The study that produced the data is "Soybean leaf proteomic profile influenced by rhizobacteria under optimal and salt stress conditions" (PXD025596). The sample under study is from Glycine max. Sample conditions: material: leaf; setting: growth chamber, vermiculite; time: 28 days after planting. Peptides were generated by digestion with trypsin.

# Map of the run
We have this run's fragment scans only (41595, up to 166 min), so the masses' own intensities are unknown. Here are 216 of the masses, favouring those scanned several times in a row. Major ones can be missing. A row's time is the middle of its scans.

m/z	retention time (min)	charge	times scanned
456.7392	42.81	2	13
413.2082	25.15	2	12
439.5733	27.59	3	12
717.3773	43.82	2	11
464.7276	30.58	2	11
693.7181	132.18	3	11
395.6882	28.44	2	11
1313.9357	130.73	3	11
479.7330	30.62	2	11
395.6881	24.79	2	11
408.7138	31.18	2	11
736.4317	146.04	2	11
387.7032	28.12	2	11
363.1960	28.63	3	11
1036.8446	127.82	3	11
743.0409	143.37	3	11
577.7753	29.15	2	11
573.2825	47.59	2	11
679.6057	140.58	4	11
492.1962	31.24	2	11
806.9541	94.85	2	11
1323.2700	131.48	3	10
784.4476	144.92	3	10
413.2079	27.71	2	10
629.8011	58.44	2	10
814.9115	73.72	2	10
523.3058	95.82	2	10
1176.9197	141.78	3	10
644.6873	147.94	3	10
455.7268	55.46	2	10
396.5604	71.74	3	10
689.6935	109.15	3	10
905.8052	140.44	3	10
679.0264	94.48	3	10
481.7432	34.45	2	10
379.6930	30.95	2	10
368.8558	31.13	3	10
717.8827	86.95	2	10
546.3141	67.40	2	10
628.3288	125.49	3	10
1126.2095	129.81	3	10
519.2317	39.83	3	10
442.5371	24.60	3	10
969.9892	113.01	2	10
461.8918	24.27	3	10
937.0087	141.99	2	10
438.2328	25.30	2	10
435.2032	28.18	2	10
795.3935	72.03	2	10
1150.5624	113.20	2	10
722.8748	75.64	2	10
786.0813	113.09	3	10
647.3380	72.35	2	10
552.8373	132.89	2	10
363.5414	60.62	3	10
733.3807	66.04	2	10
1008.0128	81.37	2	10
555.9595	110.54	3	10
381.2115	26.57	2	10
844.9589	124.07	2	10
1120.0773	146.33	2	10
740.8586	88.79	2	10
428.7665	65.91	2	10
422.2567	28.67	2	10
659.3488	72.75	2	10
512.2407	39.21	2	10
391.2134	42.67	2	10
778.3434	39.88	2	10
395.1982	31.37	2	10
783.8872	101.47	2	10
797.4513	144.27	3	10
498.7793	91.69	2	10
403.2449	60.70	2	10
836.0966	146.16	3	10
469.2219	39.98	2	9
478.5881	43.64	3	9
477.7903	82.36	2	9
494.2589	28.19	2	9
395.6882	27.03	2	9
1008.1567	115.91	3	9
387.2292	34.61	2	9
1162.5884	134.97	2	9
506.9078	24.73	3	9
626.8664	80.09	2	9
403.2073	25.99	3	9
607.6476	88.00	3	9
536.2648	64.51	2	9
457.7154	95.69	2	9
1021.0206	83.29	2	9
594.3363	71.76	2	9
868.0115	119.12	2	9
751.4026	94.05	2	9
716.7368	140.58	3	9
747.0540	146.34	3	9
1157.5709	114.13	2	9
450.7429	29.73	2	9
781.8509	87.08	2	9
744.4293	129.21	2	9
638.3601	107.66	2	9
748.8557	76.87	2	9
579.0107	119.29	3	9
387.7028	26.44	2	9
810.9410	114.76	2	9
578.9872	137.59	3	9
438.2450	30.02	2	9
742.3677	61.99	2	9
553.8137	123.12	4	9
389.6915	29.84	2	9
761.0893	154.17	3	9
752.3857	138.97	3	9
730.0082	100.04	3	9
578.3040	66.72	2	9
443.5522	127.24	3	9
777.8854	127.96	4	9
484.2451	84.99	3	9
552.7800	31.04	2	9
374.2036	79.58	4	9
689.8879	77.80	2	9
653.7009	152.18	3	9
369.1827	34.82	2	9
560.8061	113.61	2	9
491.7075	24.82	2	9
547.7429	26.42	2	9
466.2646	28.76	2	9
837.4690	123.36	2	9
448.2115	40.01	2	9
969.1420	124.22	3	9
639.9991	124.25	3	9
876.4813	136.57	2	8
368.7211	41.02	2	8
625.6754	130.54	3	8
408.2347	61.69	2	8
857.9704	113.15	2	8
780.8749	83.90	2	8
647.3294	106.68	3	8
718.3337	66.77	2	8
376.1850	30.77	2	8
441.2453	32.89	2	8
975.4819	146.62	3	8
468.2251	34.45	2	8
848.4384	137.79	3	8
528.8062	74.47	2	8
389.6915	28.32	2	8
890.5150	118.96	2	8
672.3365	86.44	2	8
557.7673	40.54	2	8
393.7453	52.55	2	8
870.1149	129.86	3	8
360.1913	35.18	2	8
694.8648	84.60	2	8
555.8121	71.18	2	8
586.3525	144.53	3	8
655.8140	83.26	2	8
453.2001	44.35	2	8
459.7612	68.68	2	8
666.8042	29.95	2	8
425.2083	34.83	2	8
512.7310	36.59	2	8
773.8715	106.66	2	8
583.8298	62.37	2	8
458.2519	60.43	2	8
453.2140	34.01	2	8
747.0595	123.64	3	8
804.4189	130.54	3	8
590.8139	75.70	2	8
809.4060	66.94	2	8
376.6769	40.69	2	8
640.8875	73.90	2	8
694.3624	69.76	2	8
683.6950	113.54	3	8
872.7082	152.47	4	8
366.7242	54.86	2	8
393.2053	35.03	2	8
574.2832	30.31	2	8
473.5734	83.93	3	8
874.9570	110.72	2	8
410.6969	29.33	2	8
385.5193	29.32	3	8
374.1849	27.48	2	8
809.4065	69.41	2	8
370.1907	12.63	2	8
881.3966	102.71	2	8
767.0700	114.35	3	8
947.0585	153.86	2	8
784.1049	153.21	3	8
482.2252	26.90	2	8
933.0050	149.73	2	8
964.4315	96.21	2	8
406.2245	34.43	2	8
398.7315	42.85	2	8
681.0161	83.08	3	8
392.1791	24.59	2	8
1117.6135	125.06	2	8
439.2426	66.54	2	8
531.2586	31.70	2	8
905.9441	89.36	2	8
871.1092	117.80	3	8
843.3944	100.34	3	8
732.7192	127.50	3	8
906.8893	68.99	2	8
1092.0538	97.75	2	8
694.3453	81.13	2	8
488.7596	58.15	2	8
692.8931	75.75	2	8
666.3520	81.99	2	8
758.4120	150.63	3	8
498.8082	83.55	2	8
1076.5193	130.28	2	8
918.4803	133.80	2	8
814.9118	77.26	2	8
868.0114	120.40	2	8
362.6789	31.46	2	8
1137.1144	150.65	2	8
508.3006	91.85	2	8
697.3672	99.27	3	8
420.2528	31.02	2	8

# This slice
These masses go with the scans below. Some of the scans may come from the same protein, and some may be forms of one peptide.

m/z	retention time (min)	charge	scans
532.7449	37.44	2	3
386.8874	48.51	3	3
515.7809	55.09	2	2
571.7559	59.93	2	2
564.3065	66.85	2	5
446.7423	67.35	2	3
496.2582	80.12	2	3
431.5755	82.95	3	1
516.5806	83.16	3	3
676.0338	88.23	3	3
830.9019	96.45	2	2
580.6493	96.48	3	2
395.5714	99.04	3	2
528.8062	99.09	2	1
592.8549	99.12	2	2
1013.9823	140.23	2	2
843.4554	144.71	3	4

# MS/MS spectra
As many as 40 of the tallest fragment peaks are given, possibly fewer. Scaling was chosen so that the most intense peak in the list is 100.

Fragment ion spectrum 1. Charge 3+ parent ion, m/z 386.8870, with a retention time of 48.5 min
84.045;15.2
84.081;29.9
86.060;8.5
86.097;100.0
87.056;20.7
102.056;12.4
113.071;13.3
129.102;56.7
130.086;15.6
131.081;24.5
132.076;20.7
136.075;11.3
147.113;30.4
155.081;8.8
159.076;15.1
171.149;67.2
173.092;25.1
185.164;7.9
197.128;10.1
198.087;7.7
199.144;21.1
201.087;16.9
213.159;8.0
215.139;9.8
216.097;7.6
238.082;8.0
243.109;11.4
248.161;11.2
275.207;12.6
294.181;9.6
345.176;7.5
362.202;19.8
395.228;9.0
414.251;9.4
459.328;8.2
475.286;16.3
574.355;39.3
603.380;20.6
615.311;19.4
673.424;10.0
Interpretation: NQAEIGSALKK
Posterior probability: 99%
From: NADP-dependent oxidoreductase domain-containing protein (LOC100792657, A0A0R0KKR3)
Assigned peaks: 84.05 [imm. E-H2O], 84.08 [imm. K-NH3], 86.10 [imm. L/I], 87.06 [a_1], 102.06 [imm. E], 129.10 [y_1-H2O], 130.09 [y_1-NH3], 147.11 [y_1], 198.09 [int(GSA-H2O)], 216.10 [int(GSA)], 243.11 [b_2], 275.21 [y_2], 414.25 [y_8-H2O++], 459.33 [y_4], 603.38 [y_6]

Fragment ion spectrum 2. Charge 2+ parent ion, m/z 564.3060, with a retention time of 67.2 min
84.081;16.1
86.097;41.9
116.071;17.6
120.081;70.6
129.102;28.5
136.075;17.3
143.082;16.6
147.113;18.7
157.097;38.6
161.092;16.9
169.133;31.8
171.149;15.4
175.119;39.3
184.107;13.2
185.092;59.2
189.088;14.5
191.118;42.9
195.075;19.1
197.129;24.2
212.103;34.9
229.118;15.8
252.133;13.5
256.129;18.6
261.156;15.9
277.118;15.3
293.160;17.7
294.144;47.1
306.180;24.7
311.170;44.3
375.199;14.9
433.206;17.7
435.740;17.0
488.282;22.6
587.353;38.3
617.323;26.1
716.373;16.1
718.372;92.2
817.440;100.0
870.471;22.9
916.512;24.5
Interpretation: NPVVTEIAER
Posterior probability: 99%
From: NADP-dependent oxidoreductase domain-containing protein (LOC100792657, A0A0R0KKR3)
Assigned peaks: 86.10 [imm. L/I], 169.13 [int(PV-CO)], 175.12 [y_1], 184.11 [a_2], 195.08 [b_2-NH3], 197.13 [int(PV)], 212.10 [b_2], 293.16 [b_3-H2O], 294.14 [b_3-NH3], 311.17 [b_3], 375.20 [y_3], 488.28 [y_4], 617.32 [y_5], 718.37 [y_6], 817.44 [y_7], 916.51 [y_8]

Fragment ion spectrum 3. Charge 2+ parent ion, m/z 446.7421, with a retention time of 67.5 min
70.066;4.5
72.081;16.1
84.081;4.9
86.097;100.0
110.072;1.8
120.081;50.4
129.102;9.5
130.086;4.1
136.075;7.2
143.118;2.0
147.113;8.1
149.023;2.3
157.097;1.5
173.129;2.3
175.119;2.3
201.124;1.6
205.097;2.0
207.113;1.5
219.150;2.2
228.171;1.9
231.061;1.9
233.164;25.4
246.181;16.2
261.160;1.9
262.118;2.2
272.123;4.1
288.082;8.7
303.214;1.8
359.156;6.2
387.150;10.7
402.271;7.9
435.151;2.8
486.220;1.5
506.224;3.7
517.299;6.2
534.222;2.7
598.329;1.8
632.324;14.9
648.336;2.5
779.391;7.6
Interpretation: LFDDGVVK
Posterior probability: 99%
From: NADP-dependent oxidoreductase domain-containing protein (LOC100792657, A0A0R0KKR3)
Assigned peaks: 72.08 [imm. V], 84.08 [imm. K-NH3], 86.10 [imm. L/I], 120.08 [imm. F], 129.10 [y_1-H2O], 130.09 [y_1-NH3], 147.11 [y_1], 157.10 [int(GV)], 228.17 [y_2-H2O], 231.06 [int(DD)], 233.16 [a_2], 246.18 [y_2], 261.16 [b_2], 272.12 [int(DGV)], 288.08 [int(DDG)], 387.15 [int(DDGV)], 402.27 [y_4], 435.15 [int(FDDG)], 517.30 [y_5], 632.32 [y_6], 779.39 [y_7]

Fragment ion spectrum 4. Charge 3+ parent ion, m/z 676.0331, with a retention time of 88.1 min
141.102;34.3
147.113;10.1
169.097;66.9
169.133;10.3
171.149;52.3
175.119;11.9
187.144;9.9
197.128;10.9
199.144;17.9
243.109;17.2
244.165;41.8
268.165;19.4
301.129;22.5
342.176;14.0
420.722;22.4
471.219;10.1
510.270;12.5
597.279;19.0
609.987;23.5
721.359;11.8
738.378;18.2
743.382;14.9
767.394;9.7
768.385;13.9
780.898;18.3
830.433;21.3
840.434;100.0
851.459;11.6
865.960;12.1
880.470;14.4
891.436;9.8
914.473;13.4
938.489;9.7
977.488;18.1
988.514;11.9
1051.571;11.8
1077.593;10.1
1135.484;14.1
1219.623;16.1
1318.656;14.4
Interpretation: VVPAVNQVELHPGWQQPK
Posterior probability: 99%
From: NADP-dependent oxidoreductase domain-containing protein (LOC100792657, A0A0R0KKR3)
Assigned peaks: 141.10 [int(PA-CO)], 147.11 [y_1], 169.10 [int(PA)], 169.13 [int(VP-CO)], 171.15 [a_2], 197.13 [int(VP)], 199.14 [b_2], 243.11 [int(NQ)], 244.17 [y_2], 268.17 [int(VPA)], 342.18 [int(VNQ)], 420.72 [y_7++], 471.22 [int(NQVE)], 510.27 [int(PAVNQ)], 597.28 [int(PGWQQ)], 609.99 [y_16+++], 743.38 [y_6], 780.90 [y_13++], 830.43 [y_14++], 840.43 [y_7], 914.47 [y_16++], 977.49 [y_8], 1219.62 [y_10]

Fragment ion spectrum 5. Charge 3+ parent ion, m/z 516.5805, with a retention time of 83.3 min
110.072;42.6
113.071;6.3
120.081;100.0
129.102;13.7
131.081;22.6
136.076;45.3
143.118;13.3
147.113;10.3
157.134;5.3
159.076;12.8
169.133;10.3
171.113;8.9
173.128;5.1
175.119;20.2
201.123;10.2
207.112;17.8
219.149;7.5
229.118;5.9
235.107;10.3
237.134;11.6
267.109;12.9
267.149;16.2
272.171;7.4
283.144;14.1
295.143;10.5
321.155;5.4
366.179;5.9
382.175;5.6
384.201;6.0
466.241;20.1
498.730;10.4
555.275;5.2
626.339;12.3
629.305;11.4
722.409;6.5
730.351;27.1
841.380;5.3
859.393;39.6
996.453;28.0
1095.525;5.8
Interpretation: ASFFVHETYGAYR
Posterior probability: 99%
From: NADP-dependent oxidoreductase domain-containing protein (LOC100792657, A0A0R0KKR3)
Assigned peaks: 110.07 [imm. H], 120.08 [imm. F], 131.08 [a_2], 136.08 [imm. Y], 159.08 [b_2], 175.12 [y_1], 207.11 [int(SF-CO)], 235.11 [int(SF)], 237.13 [int(VH)], 267.11 [int(HE)], 267.15 [int(FF-CO)], 295.14 [int(FF)], 321.16 [y_2-NH3], 366.18 [int(VHE)], 382.18 [int(SFF)], 384.20 [int(FVH)], 466.24 [y_4], 498.73 [y_8++], 629.31 [y_5], 730.35 [y_6], 841.38 [y_7-H2O], 859.39 [y_7], 996.45 [y_8], 1095.53 [y_9]

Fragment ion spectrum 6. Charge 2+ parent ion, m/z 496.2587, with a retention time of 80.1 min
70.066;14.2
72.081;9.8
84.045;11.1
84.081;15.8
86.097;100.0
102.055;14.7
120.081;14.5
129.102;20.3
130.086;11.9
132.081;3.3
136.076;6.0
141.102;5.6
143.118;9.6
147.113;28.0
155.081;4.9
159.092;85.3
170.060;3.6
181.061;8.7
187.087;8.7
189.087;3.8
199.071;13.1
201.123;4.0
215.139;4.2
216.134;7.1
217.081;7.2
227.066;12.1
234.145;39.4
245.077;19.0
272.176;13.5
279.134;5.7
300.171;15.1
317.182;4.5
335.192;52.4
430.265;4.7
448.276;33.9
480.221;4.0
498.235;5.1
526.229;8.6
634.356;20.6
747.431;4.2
Interpretation: EDLWITSK
Posterior probability: 99%
From: NADP-dependent oxidoreductase domain-containing protein (LOC100792657, A0A0R0KKR3)
Assigned peaks: 84.05 [imm. E-H2O], 84.08 [imm. K-NH3], 86.10 [imm. L/I], 102.06 [a_1], 129.10 [y_1-H2O], 130.09 [y_1-NH3], 147.11 [y_1], 159.09 [imm. W], 189.09 [int(TS)], 215.14 [int(IT)], 216.13 [y_2-H2O], 217.08 [a_2], 227.07 [b_2-H2O], 234.15 [y_2], 245.08 [b_2], 272.18 [int(LW-CO)], 300.17 [int(LW)], 317.18 [y_3-H2O], 335.19 [y_3], 430.27 [y_4-H2O], 448.28 [y_4], 526.23 [b_4-H2O], 634.36 [y_5]

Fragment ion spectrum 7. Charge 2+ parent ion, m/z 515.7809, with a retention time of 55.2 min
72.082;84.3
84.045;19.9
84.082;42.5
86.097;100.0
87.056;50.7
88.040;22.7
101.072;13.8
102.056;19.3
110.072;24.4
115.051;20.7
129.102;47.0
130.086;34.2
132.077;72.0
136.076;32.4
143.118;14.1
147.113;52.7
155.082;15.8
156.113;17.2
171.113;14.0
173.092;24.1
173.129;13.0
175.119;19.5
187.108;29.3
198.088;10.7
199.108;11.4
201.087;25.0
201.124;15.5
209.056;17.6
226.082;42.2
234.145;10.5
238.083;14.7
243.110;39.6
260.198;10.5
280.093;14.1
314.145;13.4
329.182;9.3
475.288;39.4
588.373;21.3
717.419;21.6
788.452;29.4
Compared with scan 1, this peptide measures about 128.09 Da lighter. The peaks in common include scan 1's b_2 and y_1. Moved by the same mass: scan 1's y_6 to 475.29 (y_5 here).
Interpretation: NQAEIGSALK
Posterior probability: 99%
From: NADP-dependent oxidoreductase domain-containing protein (LOC100792657, A0A0R0KKR3)
Assigned peaks: 84.05 [imm. E-H2O], 84.08 [imm. K-NH3], 86.10 [imm. L/I], 87.06 [a_1], 101.07 [imm. Q], 102.06 [imm. E], 129.10 [y_1-H2O], 130.09 [y_1-NH3], 143.12 [int(IG-CO)], 147.11 [y_1], 171.11 [int(IG)], 173.09 [int(AE-CO)], 201.09 [int(AE)], 226.08 [b_2-NH3], 243.11 [b_2], 260.20 [y_2], 314.15 [b_3], 329.18 [int(IGSA)], 475.29 [y_5], 588.37 [y_6], 717.42 [y_7], 788.45 [y_8]

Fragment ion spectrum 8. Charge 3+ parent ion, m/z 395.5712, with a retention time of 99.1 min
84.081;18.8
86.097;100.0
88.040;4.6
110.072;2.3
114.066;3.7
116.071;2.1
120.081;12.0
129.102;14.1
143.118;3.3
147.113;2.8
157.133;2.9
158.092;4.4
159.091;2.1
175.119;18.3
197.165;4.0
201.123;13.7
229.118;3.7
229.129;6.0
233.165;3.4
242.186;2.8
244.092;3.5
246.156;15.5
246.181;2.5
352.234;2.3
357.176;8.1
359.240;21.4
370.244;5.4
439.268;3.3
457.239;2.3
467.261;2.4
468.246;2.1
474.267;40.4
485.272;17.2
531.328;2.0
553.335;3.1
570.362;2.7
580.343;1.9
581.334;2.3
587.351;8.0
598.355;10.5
Interpretation: KLQDLLDIAR
Posterior probability: 99%
From: NADP-dependent oxidoreductase domain-containing protein (LOC100792657, A0A0R0KKR3)
Assigned peaks: 84.08 [imm. K-NH3], 86.10 [imm. L/I], 88.04 [imm. D], 158.09 [y_1-NH3], 175.12 [y_1], 201.12 [int(DL-CO)], 229.12 [int(DL)], 229.13 [y_2-NH3], 242.19 [b_2], 244.09 [int(QD)], 246.16 [y_2], 352.23 [b_3-H2O], 357.18 [int(LQD)], 359.24 [y_3], 370.24 [b_3], 457.24 [y_4-NH3], 467.26 [b_4-H2O], 468.25 [b_4-NH3], 474.27 [y_4], 485.27 [b_4], 570.36 [a_5], 580.34 [b_5-H2O], 581.33 [b_5-NH3], 587.35 [y_5], 598.36 [b_5]

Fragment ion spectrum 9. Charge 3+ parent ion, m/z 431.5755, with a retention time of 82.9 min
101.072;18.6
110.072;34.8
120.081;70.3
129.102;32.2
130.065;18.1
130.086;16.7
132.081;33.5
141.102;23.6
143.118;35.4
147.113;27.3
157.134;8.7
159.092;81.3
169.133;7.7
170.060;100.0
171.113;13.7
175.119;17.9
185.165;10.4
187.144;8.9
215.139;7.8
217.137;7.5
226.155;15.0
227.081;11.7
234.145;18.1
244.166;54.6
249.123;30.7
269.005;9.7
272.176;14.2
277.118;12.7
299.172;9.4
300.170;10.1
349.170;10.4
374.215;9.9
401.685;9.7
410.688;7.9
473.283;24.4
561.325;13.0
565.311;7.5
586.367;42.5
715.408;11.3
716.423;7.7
Interpretation: WGLQAGHSVLPK
Posterior probability: 90%
From: NADP-dependent oxidoreductase domain-containing protein (LOC100792657, A0A0R0KKR3)
Assigned peaks: 101.07 [imm. Q], 110.07 [imm. H], 129.10 [y_1-H2O], 130.09 [y_1-NH3], 147.11 [y_1], 159.09 [imm. W], 226.16 [y_2-H2O], 244.17 [y_2], 272.18 [y_5++], 299.17 [int(GLQ)], 410.69 [b_8-NH3++]

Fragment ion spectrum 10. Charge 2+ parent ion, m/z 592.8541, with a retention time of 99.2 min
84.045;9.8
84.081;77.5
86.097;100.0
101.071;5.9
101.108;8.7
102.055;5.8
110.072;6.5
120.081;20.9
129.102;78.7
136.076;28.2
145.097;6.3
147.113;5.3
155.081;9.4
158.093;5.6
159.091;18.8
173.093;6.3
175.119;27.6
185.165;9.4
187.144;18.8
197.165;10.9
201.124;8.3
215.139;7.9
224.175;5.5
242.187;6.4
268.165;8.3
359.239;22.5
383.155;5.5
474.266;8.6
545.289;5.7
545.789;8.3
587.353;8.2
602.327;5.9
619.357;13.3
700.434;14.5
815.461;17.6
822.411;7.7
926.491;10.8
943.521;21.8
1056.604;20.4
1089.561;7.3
Same neutral mass as scan 8, in a different charge state and at about the same time. Shared peaks include scan 8's b_2, y_1, y_3, y_4 and y_5.
Interpretation: KLQDLLDIAR
Posterior probability: 99%
From: NADP-dependent oxidoreductase domain-containing protein (LOC100792657, A0A0R0KKR3)
Assigned peaks: 84.05 [imm. Q-NH3], 84.08 [imm. K-NH3], 86.10 [imm. L/I], 101.07 [imm. Q], 101.11 [a_1], 158.09 [y_1-NH3], 175.12 [y_1], 224.18 [b_2-H2O], 242.19 [b_2], 359.24 [y_3], 474.27 [y_4], 587.35 [y_5], 700.43 [y_6], 815.46 [y_7], 926.49 [y_8-NH3], 943.52 [y_8], 1056.60 [y_9]

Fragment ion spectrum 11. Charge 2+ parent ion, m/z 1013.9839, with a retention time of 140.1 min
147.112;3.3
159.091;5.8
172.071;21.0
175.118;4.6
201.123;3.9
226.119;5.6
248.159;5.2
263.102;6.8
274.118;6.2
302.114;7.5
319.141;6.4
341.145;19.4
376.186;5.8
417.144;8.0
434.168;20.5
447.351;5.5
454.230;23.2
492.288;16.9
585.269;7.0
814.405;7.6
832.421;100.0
Interpretation: GNFDIFDWSIPQDLMTK
Posterior probability: 90%
From: NADP-dependent oxidoreductase domain-containing protein (LOC100792657, A0A0R0KKR3)
Assigned peaks: 147.11 [y_1], 159.09 [imm. W], 172.07 [b_2], 201.12 [int(SI)], 226.12 [int(PQ)], 248.16 [y_2], 263.10 [int(FD)], 274.12 [int(WS)], 302.11 [b_3-NH3], 319.14 [b_3], 341.15 [int(PQD)], 376.19 [int(FDI)], 417.14 [b_4-NH3], 434.17 [b_4], 454.23 [int(IPQD)], 492.29 [y_4], 585.27 [int(PQDLM)], 814.41 [y_7-H2O], 832.42 [y_7]

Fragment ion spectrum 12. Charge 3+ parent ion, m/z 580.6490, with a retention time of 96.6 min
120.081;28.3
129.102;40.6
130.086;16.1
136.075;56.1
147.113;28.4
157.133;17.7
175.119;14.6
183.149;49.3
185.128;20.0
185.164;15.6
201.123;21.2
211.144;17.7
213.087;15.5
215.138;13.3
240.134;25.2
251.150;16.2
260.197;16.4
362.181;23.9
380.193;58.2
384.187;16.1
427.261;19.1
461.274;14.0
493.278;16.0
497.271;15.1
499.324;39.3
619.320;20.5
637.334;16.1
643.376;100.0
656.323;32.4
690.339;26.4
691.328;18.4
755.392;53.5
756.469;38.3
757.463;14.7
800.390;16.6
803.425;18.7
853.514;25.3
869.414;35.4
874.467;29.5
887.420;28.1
Interpretation: EIHLSGYSPLGSPAALK
Posterior probability: 99%
From: NADP-dependent oxidoreductase domain-containing protein (LOC100792657, A0A0R0KKR3)
Assigned peaks: 129.10 [y_1-H2O], 130.09 [y_1-NH3], 136.08 [imm. Y], 147.11 [y_1], 157.13 [int(AL-CO)], 183.15 [int(PL-CO)], 185.13 [int(AL)], 201.12 [int(LS)], 211.14 [int(PL)], 215.14 [a_2], 240.13 [int(PAA)], 251.15 [int(IH)], 260.20 [y_2], 362.18 [b_3-H2O], 380.19 [b_3], 427.26 [y_9++], 493.28 [b_4], 499.32 [y_5], 619.32 [b_6-H2O], 637.33 [b_6], 643.38 [y_7], 756.47 [y_8], 800.39 [b_7], 853.51 [y_9], 869.41 [b_8-H2O], 887.42 [b_8]
Probable second peptide in the scan: KDSPLDVIAINDTGGVK/3 at m/z 581.32, with 461.27 [y_5], 656.32 [b_6], 690.34 [y_7], 755.39 [b_7], 803.43 [y_8], 874.47 [y_9]

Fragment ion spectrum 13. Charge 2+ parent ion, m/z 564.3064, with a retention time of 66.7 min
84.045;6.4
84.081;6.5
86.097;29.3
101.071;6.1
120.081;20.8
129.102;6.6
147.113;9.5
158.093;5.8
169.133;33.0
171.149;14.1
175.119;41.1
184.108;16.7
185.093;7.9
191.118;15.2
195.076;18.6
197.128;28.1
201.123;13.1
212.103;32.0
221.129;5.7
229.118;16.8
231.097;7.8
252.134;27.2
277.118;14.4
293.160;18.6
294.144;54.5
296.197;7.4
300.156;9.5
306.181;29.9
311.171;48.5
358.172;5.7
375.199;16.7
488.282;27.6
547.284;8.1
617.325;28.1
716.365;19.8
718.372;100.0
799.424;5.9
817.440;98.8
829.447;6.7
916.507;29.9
The same precursor as scan 2 and at about the same time. Shared peaks include scan 2's b_3, y_1, y_3, y_4, y_5, y_6, y_7 and y_8.
Interpretation: NPVVTEIAER
Posterior probability: 99%
From: NADP-dependent oxidoreductase domain-containing protein (LOC100792657, A0A0R0KKR3)
Assigned peaks: 84.05 [imm. E-H2O], 86.10 [imm. L/I], 158.09 [y_1-NH3], 169.13 [int(PV-CO)], 175.12 [y_1], 184.11 [a_2], 195.08 [b_2-NH3], 197.13 [int(PV)], 201.12 [int(VT)], 212.10 [b_2], 231.10 [int(TE)], 293.16 [b_3-H2O], 294.14 [b_3-NH3], 296.20 [int(PVV)], 311.17 [b_3], 358.17 [y_3-NH3], 375.20 [y_3], 488.28 [y_4], 617.33 [y_5], 718.37 [y_6], 799.42 [y_7-H2O], 817.44 [y_7], 916.51 [y_8]

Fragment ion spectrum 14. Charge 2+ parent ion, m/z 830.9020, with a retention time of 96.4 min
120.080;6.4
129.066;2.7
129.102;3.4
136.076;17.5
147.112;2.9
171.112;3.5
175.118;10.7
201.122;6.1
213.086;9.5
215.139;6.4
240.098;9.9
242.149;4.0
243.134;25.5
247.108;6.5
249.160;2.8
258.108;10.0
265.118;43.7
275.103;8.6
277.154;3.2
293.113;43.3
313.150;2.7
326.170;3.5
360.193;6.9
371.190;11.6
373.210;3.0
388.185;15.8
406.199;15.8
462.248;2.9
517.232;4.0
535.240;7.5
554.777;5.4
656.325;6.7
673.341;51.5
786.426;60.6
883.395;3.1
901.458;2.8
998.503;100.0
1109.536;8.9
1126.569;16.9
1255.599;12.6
Interpretation: EYLEQPDIPNTWR
Posterior probability: 99%
From: NADP-dependent oxidoreductase domain-containing protein (LOC100792657, A0A0R0KKR3)
Assigned peaks: 136.08 [imm. Y], 175.12 [y_1], 213.09 [int(PD)], 215.14 [int(LE-CO)], 240.10 [int(EQ-H2O)], 243.13 [int(LE)], 249.16 [int(YL-CO)], 258.11 [int(EQ)], 265.12 [a_2], 275.10 [b_2-H2O], 277.15 [int(YL)], 293.11 [b_2], 313.15 [int(PNT)], 326.17 [int(PDI)], 371.19 [int(LEQ)], 388.19 [b_3-H2O], 406.20 [b_3], 462.25 [y_3], 517.23 [b_4-H2O], 535.24 [b_4], 554.78 [y_9-H2O++], 656.33 [y_5-NH3], 673.34 [y_5], 786.43 [y_6], 901.46 [y_7], 998.50 [y_8], 1109.54 [y_9-NH3], 1126.57 [y_9], 1255.60 [y_10]

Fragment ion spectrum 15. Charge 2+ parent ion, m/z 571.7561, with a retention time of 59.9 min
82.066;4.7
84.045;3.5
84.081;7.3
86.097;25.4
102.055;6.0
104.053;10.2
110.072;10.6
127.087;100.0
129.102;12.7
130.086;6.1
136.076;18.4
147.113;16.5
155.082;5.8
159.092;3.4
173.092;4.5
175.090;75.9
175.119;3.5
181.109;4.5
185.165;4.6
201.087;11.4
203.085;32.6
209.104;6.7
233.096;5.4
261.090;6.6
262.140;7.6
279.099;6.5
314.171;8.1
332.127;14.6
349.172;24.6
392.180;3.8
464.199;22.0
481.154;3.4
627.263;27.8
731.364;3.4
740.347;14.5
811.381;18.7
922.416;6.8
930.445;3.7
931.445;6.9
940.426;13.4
Interpretation: AMEALYDSDK
Posterior probability: 99%
From: NADP-dependent oxidoreductase domain-containing protein (LOC100792657, A0A0R0KKR3)
Assigned peaks: 84.05 [imm. E-H2O], 84.08 [imm. K-NH3], 86.10 [imm. L/I], 102.06 [imm. E], 104.05 [imm. M], 129.10 [y_1-H2O], 130.09 [y_1-NH3], 136.08 [imm. Y], 147.11 [y_1], 173.09 [int(EA-CO)], 175.09 [a_2], 201.09 [int(EA)], 203.09 [b_2], 233.10 [int(ME-CO)], 261.09 [int(ME)], 262.14 [y_2], 279.10 [int(YD)], 314.17 [int(EAL)], 332.13 [b_3], 349.17 [y_3], 392.18 [int(LYD)], 464.20 [y_4], 481.15 [int(YDSD)], 627.26 [y_5], 740.35 [y_6], 811.38 [y_7], 922.42 [y_8-H2O], 940.43 [y_8]

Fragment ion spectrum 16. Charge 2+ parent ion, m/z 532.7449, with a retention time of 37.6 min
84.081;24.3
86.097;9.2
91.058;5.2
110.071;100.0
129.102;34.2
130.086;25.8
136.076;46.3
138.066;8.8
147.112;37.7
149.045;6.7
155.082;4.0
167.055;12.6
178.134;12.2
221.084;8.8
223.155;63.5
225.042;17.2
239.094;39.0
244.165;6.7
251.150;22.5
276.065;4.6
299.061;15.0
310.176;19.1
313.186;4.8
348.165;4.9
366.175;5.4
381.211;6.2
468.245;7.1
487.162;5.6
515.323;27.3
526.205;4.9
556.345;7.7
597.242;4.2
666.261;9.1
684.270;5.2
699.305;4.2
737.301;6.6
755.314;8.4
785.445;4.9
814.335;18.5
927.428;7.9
Interpretation: HIDC[Carbamidomethyl]ASAYK
Posterior probability: 99%
From: NADP-dependent oxidoreductase domain-containing protein (LOC100792657, A0A0R0KKR3)
Assigned peaks: 84.08 [imm. K-NH3], 86.10 [imm. L/I], 110.07 [imm. H], 129.10 [y_1-H2O], 130.09 [y_1-NH3], 136.08 [imm. Y], 147.11 [y_1], 223.16 [a_2], 251.15 [b_2], 276.07 [int(DC[Carbamidomethyl])], 310.18 [y_2], 348.17 [b_3-H2O], 366.18 [b_3], 381.21 [y_3], 468.25 [y_4], 526.21 [b_4], 597.24 [b_5], 666.26 [b_6-H2O], 684.27 [b_6], 699.31 [y_6], 737.30 [b_7-H2O], 755.31 [b_7], 814.34 [y_7], 927.43 [y_8]

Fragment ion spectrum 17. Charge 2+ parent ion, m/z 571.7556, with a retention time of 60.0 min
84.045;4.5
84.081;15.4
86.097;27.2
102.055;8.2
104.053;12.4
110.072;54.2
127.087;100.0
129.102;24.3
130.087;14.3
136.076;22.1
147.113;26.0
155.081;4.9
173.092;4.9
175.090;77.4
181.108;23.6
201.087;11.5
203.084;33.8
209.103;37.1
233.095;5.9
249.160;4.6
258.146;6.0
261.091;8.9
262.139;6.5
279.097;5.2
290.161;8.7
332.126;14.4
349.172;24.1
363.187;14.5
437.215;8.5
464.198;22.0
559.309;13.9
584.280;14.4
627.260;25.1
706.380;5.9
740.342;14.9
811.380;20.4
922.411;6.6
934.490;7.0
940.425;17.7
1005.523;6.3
Same precursor as scan 15 and at about the same time. Shared peaks include that scan's y_1, y_2, y_3, y_4, y_5, y_6, y_7 and y_8.
Interpretation: AMEALYDSDK
Posterior probability: 99%
From: NADP-dependent oxidoreductase domain-containing protein (LOC100792657, A0A0R0KKR3)
Assigned peaks: 84.05 [imm. E-H2O], 84.08 [imm. K-NH3], 86.10 [imm. L/I], 102.06 [imm. E], 104.05 [imm. M], 129.10 [y_1-H2O], 130.09 [y_1-NH3], 136.08 [imm. Y], 147.11 [y_1], 173.09 [int(EA-CO)], 175.09 [a_2], 201.09 [int(EA)], 203.08 [b_2], 233.10 [int(ME-CO)], 261.09 [int(ME)], 262.14 [y_2], 279.10 [int(YD)], 332.13 [b_3], 349.17 [y_3], 464.20 [y_4], 627.26 [y_5], 740.34 [y_6], 811.38 [y_7], 922.41 [y_8-H2O], 940.43 [y_8]
Probable second peptide in the scan: HAVEFPVSEK/2 at m/z 571.80, with 209.10 [b_2], 363.19 [y_3], 437.22 [b_4], 559.31 [y_5], 584.28 [b_5], 706.38 [y_6], 934.49 [y_8], 1005.52 [y_9]

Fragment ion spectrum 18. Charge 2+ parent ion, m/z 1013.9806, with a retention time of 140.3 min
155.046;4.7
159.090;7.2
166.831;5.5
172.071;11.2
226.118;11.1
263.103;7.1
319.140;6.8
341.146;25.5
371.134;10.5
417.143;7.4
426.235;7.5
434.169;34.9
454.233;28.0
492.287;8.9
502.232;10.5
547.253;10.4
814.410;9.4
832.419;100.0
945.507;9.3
The same precursor as scan 11 and at about the same time. Shared peaks include scan 11's b_2, b_3, b_4, y_4 and y_7.
Interpretation: GNFDIFDWSIPQDLMTK
Posterior probability: 90%
From: NADP-dependent oxidoreductase domain-containing protein (LOC100792657, A0A0R0KKR3)
Assigned peaks: 155.05 [b_2-NH3], 159.09 [imm. W], 172.07 [b_2], 226.12 [int(PQ)], 263.10 [int(FD)], 319.14 [b_3], 341.15 [int(PQD)], 417.14 [b_4-NH3], 426.24 [int(SIPQ)], 434.17 [b_4], 454.23 [int(IPQD)], 492.29 [y_4], 502.23 [int(DWSI)], 547.25 [b_5], 814.41 [y_7-H2O], 832.42 [y_7], 945.51 [y_8]

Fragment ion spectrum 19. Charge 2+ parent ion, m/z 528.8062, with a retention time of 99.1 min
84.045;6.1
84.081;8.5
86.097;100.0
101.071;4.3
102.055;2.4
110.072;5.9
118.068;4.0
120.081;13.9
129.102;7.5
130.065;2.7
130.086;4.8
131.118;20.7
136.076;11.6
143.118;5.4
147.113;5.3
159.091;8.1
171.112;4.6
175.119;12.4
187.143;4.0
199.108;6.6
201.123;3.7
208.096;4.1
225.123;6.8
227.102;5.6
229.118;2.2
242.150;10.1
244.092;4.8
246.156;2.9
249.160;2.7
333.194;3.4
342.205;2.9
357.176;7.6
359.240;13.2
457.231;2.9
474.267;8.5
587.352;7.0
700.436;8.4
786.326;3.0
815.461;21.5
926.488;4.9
Against scan 8, the neutral mass is about 128.09 Da lighter. The peaks in common include scan 8's y_1, y_2, y_3, y_4 and y_5. Moved by the same mass: scan 8's b_3 to 242.15 (b_2 here), b_4 to 357.18 (b_3 here).
Interpretation: LQDLLDIAR
Posterior probability: 99%
From: NADP-dependent oxidoreductase domain-containing protein (LOC100792657, A0A0R0KKR3)
Assigned peaks: 84.05 [imm. Q-NH3], 86.10 [imm. L/I], 101.07 [imm. Q], 175.12 [y_1], 201.12 [int(DL-CO)], 225.12 [b_2-NH3], 229.12 [int(DL)], 242.15 [b_2], 244.09 [int(QD)], 246.16 [y_2], 342.21 [y_6-NH3++], 357.18 [b_3], 359.24 [y_3], 457.23 [int(DLLD)], 474.27 [y_4], 587.35 [y_5], 700.44 [y_6], 815.46 [y_7], 926.49 [y_8-NH3]

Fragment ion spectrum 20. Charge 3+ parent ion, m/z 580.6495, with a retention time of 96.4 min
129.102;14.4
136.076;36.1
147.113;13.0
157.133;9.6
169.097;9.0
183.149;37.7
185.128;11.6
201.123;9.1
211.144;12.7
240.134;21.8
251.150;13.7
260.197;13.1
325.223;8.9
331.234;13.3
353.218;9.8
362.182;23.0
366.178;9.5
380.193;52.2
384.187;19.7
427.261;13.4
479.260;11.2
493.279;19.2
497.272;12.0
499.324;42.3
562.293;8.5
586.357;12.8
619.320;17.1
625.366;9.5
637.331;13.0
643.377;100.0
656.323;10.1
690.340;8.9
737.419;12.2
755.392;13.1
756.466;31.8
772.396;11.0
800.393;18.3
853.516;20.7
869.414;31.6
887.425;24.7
The same precursor as scan 12 and at about the same time. Shared peaks include scan 12's b_8, y_1, y_2, y_5, y_7, y_8, y_9 and y_9++.
Interpretation: EIHLSGYSPLGSPAALK
Posterior probability: 99%
From: NADP-dependent oxidoreductase domain-containing protein (LOC100792657, A0A0R0KKR3)
Assigned peaks: 129.10 [y_1-H2O], 136.08 [imm. Y], 147.11 [y_1], 157.13 [int(AL-CO)], 169.10 [int(PA)], 183.15 [int(PL-CO)], 185.13 [int(AL)], 201.12 [int(LS)], 211.14 [int(PL)], 240.13 [int(PAA)], 251.15 [int(IH)], 260.20 [y_2], 331.23 [y_3], 353.22 [int(PAAL)], 362.18 [b_3-H2O], 380.19 [b_3], 427.26 [y_9++], 493.28 [b_4], 499.32 [y_5], 562.29 [b_5-H2O], 586.36 [y_6], 619.32 [b_6-H2O], 625.37 [y_7-H2O], 637.33 [b_6], 643.38 [y_7], 756.47 [y_8], 772.40 [a_7], 800.39 [b_7], 853.52 [y_9], 869.41 [b_8-H2O], 887.43 [b_8]

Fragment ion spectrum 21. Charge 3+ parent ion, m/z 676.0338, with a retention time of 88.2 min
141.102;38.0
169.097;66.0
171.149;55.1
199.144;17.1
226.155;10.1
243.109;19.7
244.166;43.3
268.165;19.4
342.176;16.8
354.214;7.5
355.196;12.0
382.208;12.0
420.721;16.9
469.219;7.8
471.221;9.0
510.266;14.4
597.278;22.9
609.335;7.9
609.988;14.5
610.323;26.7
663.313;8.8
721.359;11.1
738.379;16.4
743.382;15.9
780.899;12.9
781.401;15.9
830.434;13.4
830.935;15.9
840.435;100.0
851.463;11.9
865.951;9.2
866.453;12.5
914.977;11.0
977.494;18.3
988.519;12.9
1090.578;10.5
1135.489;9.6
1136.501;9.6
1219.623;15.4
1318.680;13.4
The same precursor as scan 4 and at about the same time. Shared peaks include scan 4's y_6, y_7, y_7++, y_8, y_10, y_13++, y_14++ and y_16+++.
Interpretation: VVPAVNQVELHPGWQQPK
Posterior probability: 99%
From: NADP-dependent oxidoreductase domain-containing protein (LOC100792657, A0A0R0KKR3)
Assigned peaks: 141.10 [int(PA-CO)], 169.10 [int(PA)], 171.15 [a_2], 199.14 [b_2], 226.16 [y_2-H2O], 243.11 [int(NQ)], 244.17 [y_2], 268.17 [int(VPA)], 342.18 [int(VNQ)], 354.21 [y_3-H2O], 355.20 [y_3-NH3], 382.21 [int(PAVN)], 420.72 [y_7++], 469.22 [int(PGWQ)], 471.22 [int(NQVE)], 510.27 [int(PAVNQ)], 597.28 [int(PGWQQ)], 609.34 [int(PAVNQV)], 609.99 [y_16+++], 610.32 [y_16+++ isotope], 743.38 [y_6], 780.90 [y_13++], 781.40 [y_13++ isotope], 830.43 [y_14++], 830.94 [y_14++ isotope], 840.44 [y_7], 865.95 [y_15++], 866.45 [y_15++ isotope], 977.49 [y_8], 1090.58 [y_9], 1219.62 [y_10], 1318.68 [y_11]

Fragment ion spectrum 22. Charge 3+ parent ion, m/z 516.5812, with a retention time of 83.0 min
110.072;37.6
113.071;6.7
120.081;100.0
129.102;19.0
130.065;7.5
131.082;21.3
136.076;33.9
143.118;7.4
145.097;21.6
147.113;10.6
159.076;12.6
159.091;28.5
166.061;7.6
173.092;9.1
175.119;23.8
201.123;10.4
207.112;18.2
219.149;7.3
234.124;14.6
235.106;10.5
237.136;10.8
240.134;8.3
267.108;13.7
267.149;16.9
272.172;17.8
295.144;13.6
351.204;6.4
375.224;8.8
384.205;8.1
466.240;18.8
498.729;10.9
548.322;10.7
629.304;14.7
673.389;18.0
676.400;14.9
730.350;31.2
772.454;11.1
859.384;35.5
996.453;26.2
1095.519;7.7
The same precursor as scan 5 and at about the same time. Shared peaks include that scan's b_2, y_1, y_4, y_5, y_6, y_8, y_8++ and y_9.
Interpretation: ASFFVHETYGAYR
Posterior probability: 99%
From: NADP-dependent oxidoreductase domain-containing protein (LOC100792657, A0A0R0KKR3)
Assigned peaks: 110.07 [imm. H], 120.08 [imm. F], 131.08 [a_2], 136.08 [imm. Y], 159.08 [b_2], 175.12 [y_1], 207.11 [int(SF-CO)], 235.11 [int(SF)], 237.14 [int(VH)], 267.11 [int(HE)], 267.15 [int(FF-CO)], 295.14 [int(FF)], 384.21 [int(FVH)], 466.24 [y_4], 498.73 [y_8++], 629.30 [y_5], 730.35 [y_6], 996.45 [y_8], 1095.52 [y_9]

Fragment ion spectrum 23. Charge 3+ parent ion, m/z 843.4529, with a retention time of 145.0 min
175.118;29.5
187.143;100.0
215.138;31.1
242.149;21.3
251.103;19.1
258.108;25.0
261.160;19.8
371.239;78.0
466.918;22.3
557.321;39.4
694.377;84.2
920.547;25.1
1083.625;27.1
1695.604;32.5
Interpretation: TLQELQLDYLDLYLIHWPVR
Posterior probability: 90%
From: NADP-dependent oxidoreductase domain-containing protein (LOC100792657, A0A0R0KKR3)
Assigned peaks: 175.12 [y_1], 187.14 [a_2], 215.14 [b_2], 242.15 [int(LQ)], 258.11 [int(QE)], 371.24 [y_3], 557.32 [y_4], 694.38 [y_5], 920.55 [y_7]

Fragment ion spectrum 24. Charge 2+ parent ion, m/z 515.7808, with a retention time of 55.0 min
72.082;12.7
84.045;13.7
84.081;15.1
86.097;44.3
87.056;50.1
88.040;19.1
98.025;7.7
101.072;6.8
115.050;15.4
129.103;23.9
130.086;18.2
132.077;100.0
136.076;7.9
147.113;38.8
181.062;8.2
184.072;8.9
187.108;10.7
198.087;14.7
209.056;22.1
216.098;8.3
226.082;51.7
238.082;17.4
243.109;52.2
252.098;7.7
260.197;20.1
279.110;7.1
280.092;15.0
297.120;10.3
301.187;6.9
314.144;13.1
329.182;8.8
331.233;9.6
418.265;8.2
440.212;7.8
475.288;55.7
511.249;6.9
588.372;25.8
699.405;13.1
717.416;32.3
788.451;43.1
The same precursor as scan 7 and at about the same time. Recurring here: scan 7's b_2, b_3, y_1, y_2, y_5, y_6, y_7 and y_8.
Interpretation: NQAEIGSALK
Posterior probability: 99%
From: NADP-dependent oxidoreductase domain-containing protein (LOC100792657, A0A0R0KKR3)
Assigned peaks: 84.05 [imm. E-H2O], 84.08 [imm. K-NH3], 86.10 [imm. L/I], 87.06 [a_1], 101.07 [imm. Q], 129.10 [y_1-H2O], 130.09 [y_1-NH3], 147.11 [y_1], 198.09 [int(GSA-H2O)], 216.10 [int(GSA)], 226.08 [b_2-NH3], 243.11 [b_2], 260.20 [y_2], 297.12 [b_3-NH3], 314.14 [b_3], 329.18 [int(IGSA)], 331.23 [y_3], 418.27 [y_4], 475.29 [y_5], 588.37 [y_6], 699.41 [y_7-H2O], 717.42 [y_7], 788.45 [y_8]

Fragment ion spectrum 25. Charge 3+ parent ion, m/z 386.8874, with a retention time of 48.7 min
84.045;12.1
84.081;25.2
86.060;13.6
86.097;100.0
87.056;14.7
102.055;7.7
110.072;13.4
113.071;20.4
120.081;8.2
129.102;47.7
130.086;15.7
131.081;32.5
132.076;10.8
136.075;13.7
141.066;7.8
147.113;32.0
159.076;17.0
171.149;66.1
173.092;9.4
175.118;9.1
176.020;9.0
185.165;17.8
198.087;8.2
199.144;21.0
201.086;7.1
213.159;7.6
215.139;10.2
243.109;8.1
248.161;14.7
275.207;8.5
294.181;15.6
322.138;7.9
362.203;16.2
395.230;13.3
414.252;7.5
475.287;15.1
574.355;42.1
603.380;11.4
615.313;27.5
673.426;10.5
Same precursor as scan 1 and at about the same time. Recurring here: scan 1's b_2, y_1, y_2 and y_6.
Interpretation: NQAEIGSALKK
Posterior probability: 90%
From: NADP-dependent oxidoreductase domain-containing protein (LOC100792657, A0A0R0KKR3)
Assigned peaks: 84.05 [imm. E-H2O], 84.08 [imm. K-NH3], 86.10 [imm. L/I], 87.06 [a_1], 102.06 [imm. E], 129.10 [y_1-H2O], 130.09 [y_1-NH3], 147.11 [y_1], 243.11 [b_2], 275.21 [y_2], 414.25 [y_8-H2O++], 603.38 [y_6]

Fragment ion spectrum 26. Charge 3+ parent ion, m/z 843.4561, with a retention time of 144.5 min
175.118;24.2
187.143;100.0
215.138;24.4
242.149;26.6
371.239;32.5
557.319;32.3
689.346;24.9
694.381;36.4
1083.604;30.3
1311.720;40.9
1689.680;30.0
The same precursor as scan 23. Shared peaks include that scan's b_2, y_1, y_3, y_4 and y_5.
Interpretation: TLQELQLDYLDLYLIHWPVR
Posterior probability: 90%
From: NADP-dependent oxidoreductase domain-containing protein (LOC100792657, A0A0R0KKR3)
Assigned peaks: 175.12 [y_1], 187.14 [a_2], 215.14 [b_2], 242.15 [int(LQ)], 371.24 [y_3], 557.32 [y_4], 694.38 [y_5], 1083.60 [y_8], 1311.72 [y_10]

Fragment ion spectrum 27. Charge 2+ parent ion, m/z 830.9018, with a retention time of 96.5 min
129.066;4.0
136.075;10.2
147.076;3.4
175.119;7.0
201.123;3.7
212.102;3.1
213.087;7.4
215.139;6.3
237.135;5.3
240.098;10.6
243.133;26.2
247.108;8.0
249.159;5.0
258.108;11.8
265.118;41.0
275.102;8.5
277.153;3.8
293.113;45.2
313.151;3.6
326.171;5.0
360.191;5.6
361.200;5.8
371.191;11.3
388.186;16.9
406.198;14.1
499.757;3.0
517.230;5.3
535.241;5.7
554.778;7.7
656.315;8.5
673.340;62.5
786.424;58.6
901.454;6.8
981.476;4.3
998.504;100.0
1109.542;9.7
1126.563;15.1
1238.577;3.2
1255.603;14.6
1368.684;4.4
Same precursor as scan 14 and at about the same time. The peaks in common include that scan's b_4, y_1, y_5, y_6, y_7, y_8, y_9 and y_10.
Interpretation: EYLEQPDIPNTWR
Posterior probability: 99%
From: NADP-dependent oxidoreductase domain-containing protein (LOC100792657, A0A0R0KKR3)
Assigned peaks: 136.08 [imm. Y], 175.12 [y_1], 212.10 [int(PN)], 213.09 [int(PD)], 215.14 [int(LE-CO)], 240.10 [int(EQ-H2O)], 243.13 [int(LE)], 249.16 [int(YL-CO)], 258.11 [int(EQ)], 265.12 [a_2], 275.10 [b_2-H2O], 277.15 [int(YL)], 293.11 [b_2], 313.15 [int(PNT)], 326.17 [int(PDI)], 361.20 [y_2], 371.19 [int(LEQ)], 388.19 [b_3-H2O], 406.20 [b_3], 499.76 [y_8++], 517.23 [b_4-H2O], 535.24 [b_4], 554.78 [y_9-H2O++], 656.32 [y_5-NH3], 673.34 [y_5], 786.42 [y_6], 901.45 [y_7], 981.48 [y_8-NH3], 998.50 [y_8], 1109.54 [y_9-NH3], 1126.56 [y_9], 1238.58 [y_10-NH3], 1255.60 [y_10], 1368.68 [y_11]

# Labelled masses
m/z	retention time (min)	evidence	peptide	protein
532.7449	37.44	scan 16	HIDC[Carbamidomethyl]ASAYK	NADP-dependent oxidoreductase domain-containing protein (A0A0R0KKR3)
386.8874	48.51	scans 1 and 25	NQAEIGSALKK	NADP-dependent oxidoreductase domain-containing protein (A0A0R0KKR3)
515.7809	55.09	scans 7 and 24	NQAEIGSALK	NADP-dependent oxidoreductase domain-containing protein (A0A0R0KKR3)
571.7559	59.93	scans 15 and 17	AMEALYDSDK	NADP-dependent oxidoreductase domain-containing protein (A0A0R0KKR3)
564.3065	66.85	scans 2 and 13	NPVVTEIAER	NADP-dependent oxidoreductase domain-containing protein (A0A0R0KKR3)
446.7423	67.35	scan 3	LFDDGVVK	NADP-dependent oxidoreductase domain-containing protein (A0A0R0KKR3)
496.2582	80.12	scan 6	EDLWITSK	NADP-dependent oxidoreductase domain-containing protein (A0A0R0KKR3)
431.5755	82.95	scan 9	WGLQAGHSVLPK	NADP-dependent oxidoreductase domain-containing protein (A0A0R0KKR3)
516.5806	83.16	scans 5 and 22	ASFFVHETYGAYR	NADP-dependent oxidoreductase domain-containing protein (A0A0R0KKR3)
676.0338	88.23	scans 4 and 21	VVPAVNQVELHPGWQQPK	NADP-dependent oxidoreductase domain-containing protein (A0A0R0KKR3)
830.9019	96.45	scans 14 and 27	EYLEQPDIPNTWR	NADP-dependent oxidoreductase domain-containing protein (A0A0R0KKR3)
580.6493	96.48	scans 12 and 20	EIHLSGYSPLGSPAALK	NADP-dependent oxidoreductase domain-containing protein (A0A0R0KKR3)
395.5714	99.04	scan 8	KLQDLLDIAR	NADP-dependent oxidoreductase domain-containing protein (A0A0R0KKR3)
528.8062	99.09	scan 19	LQDLLDIAR	NADP-dependent oxidoreductase domain-containing protein (A0A0R0KKR3)
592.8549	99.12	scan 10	KLQDLLDIAR	NADP-dependent oxidoreductase domain-containing protein (A0A0R0KKR3)
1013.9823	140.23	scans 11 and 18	GNFDIFDWSIPQDLMTK	NADP-dependent oxidoreductase domain-containing protein (A0A0R0KKR3)
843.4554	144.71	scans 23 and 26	TLQELQLDYLDLYLIHWPVR	NADP-dependent oxidoreductase domain-containing protein (A0A0R0KKR3)

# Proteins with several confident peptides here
- Scans 1, 2, 3, 4, 5, 6, 7, 8, 9, 10, 11, 12, 13, 14, 15, 16, 17, 18, 19, 20, 21, 22, 23, 24, 25, 26 and 27: 16 peptides of NADP-dependent oxidoreductase domain-containing protein (LOC100792657, A0A0R0KKR3). These scans cover residues 45-72, 74-81, 99-118, 129-151, 164-191, 200-216, 222-231, 243-254, 263-279 and 291-303 of its 313 residues.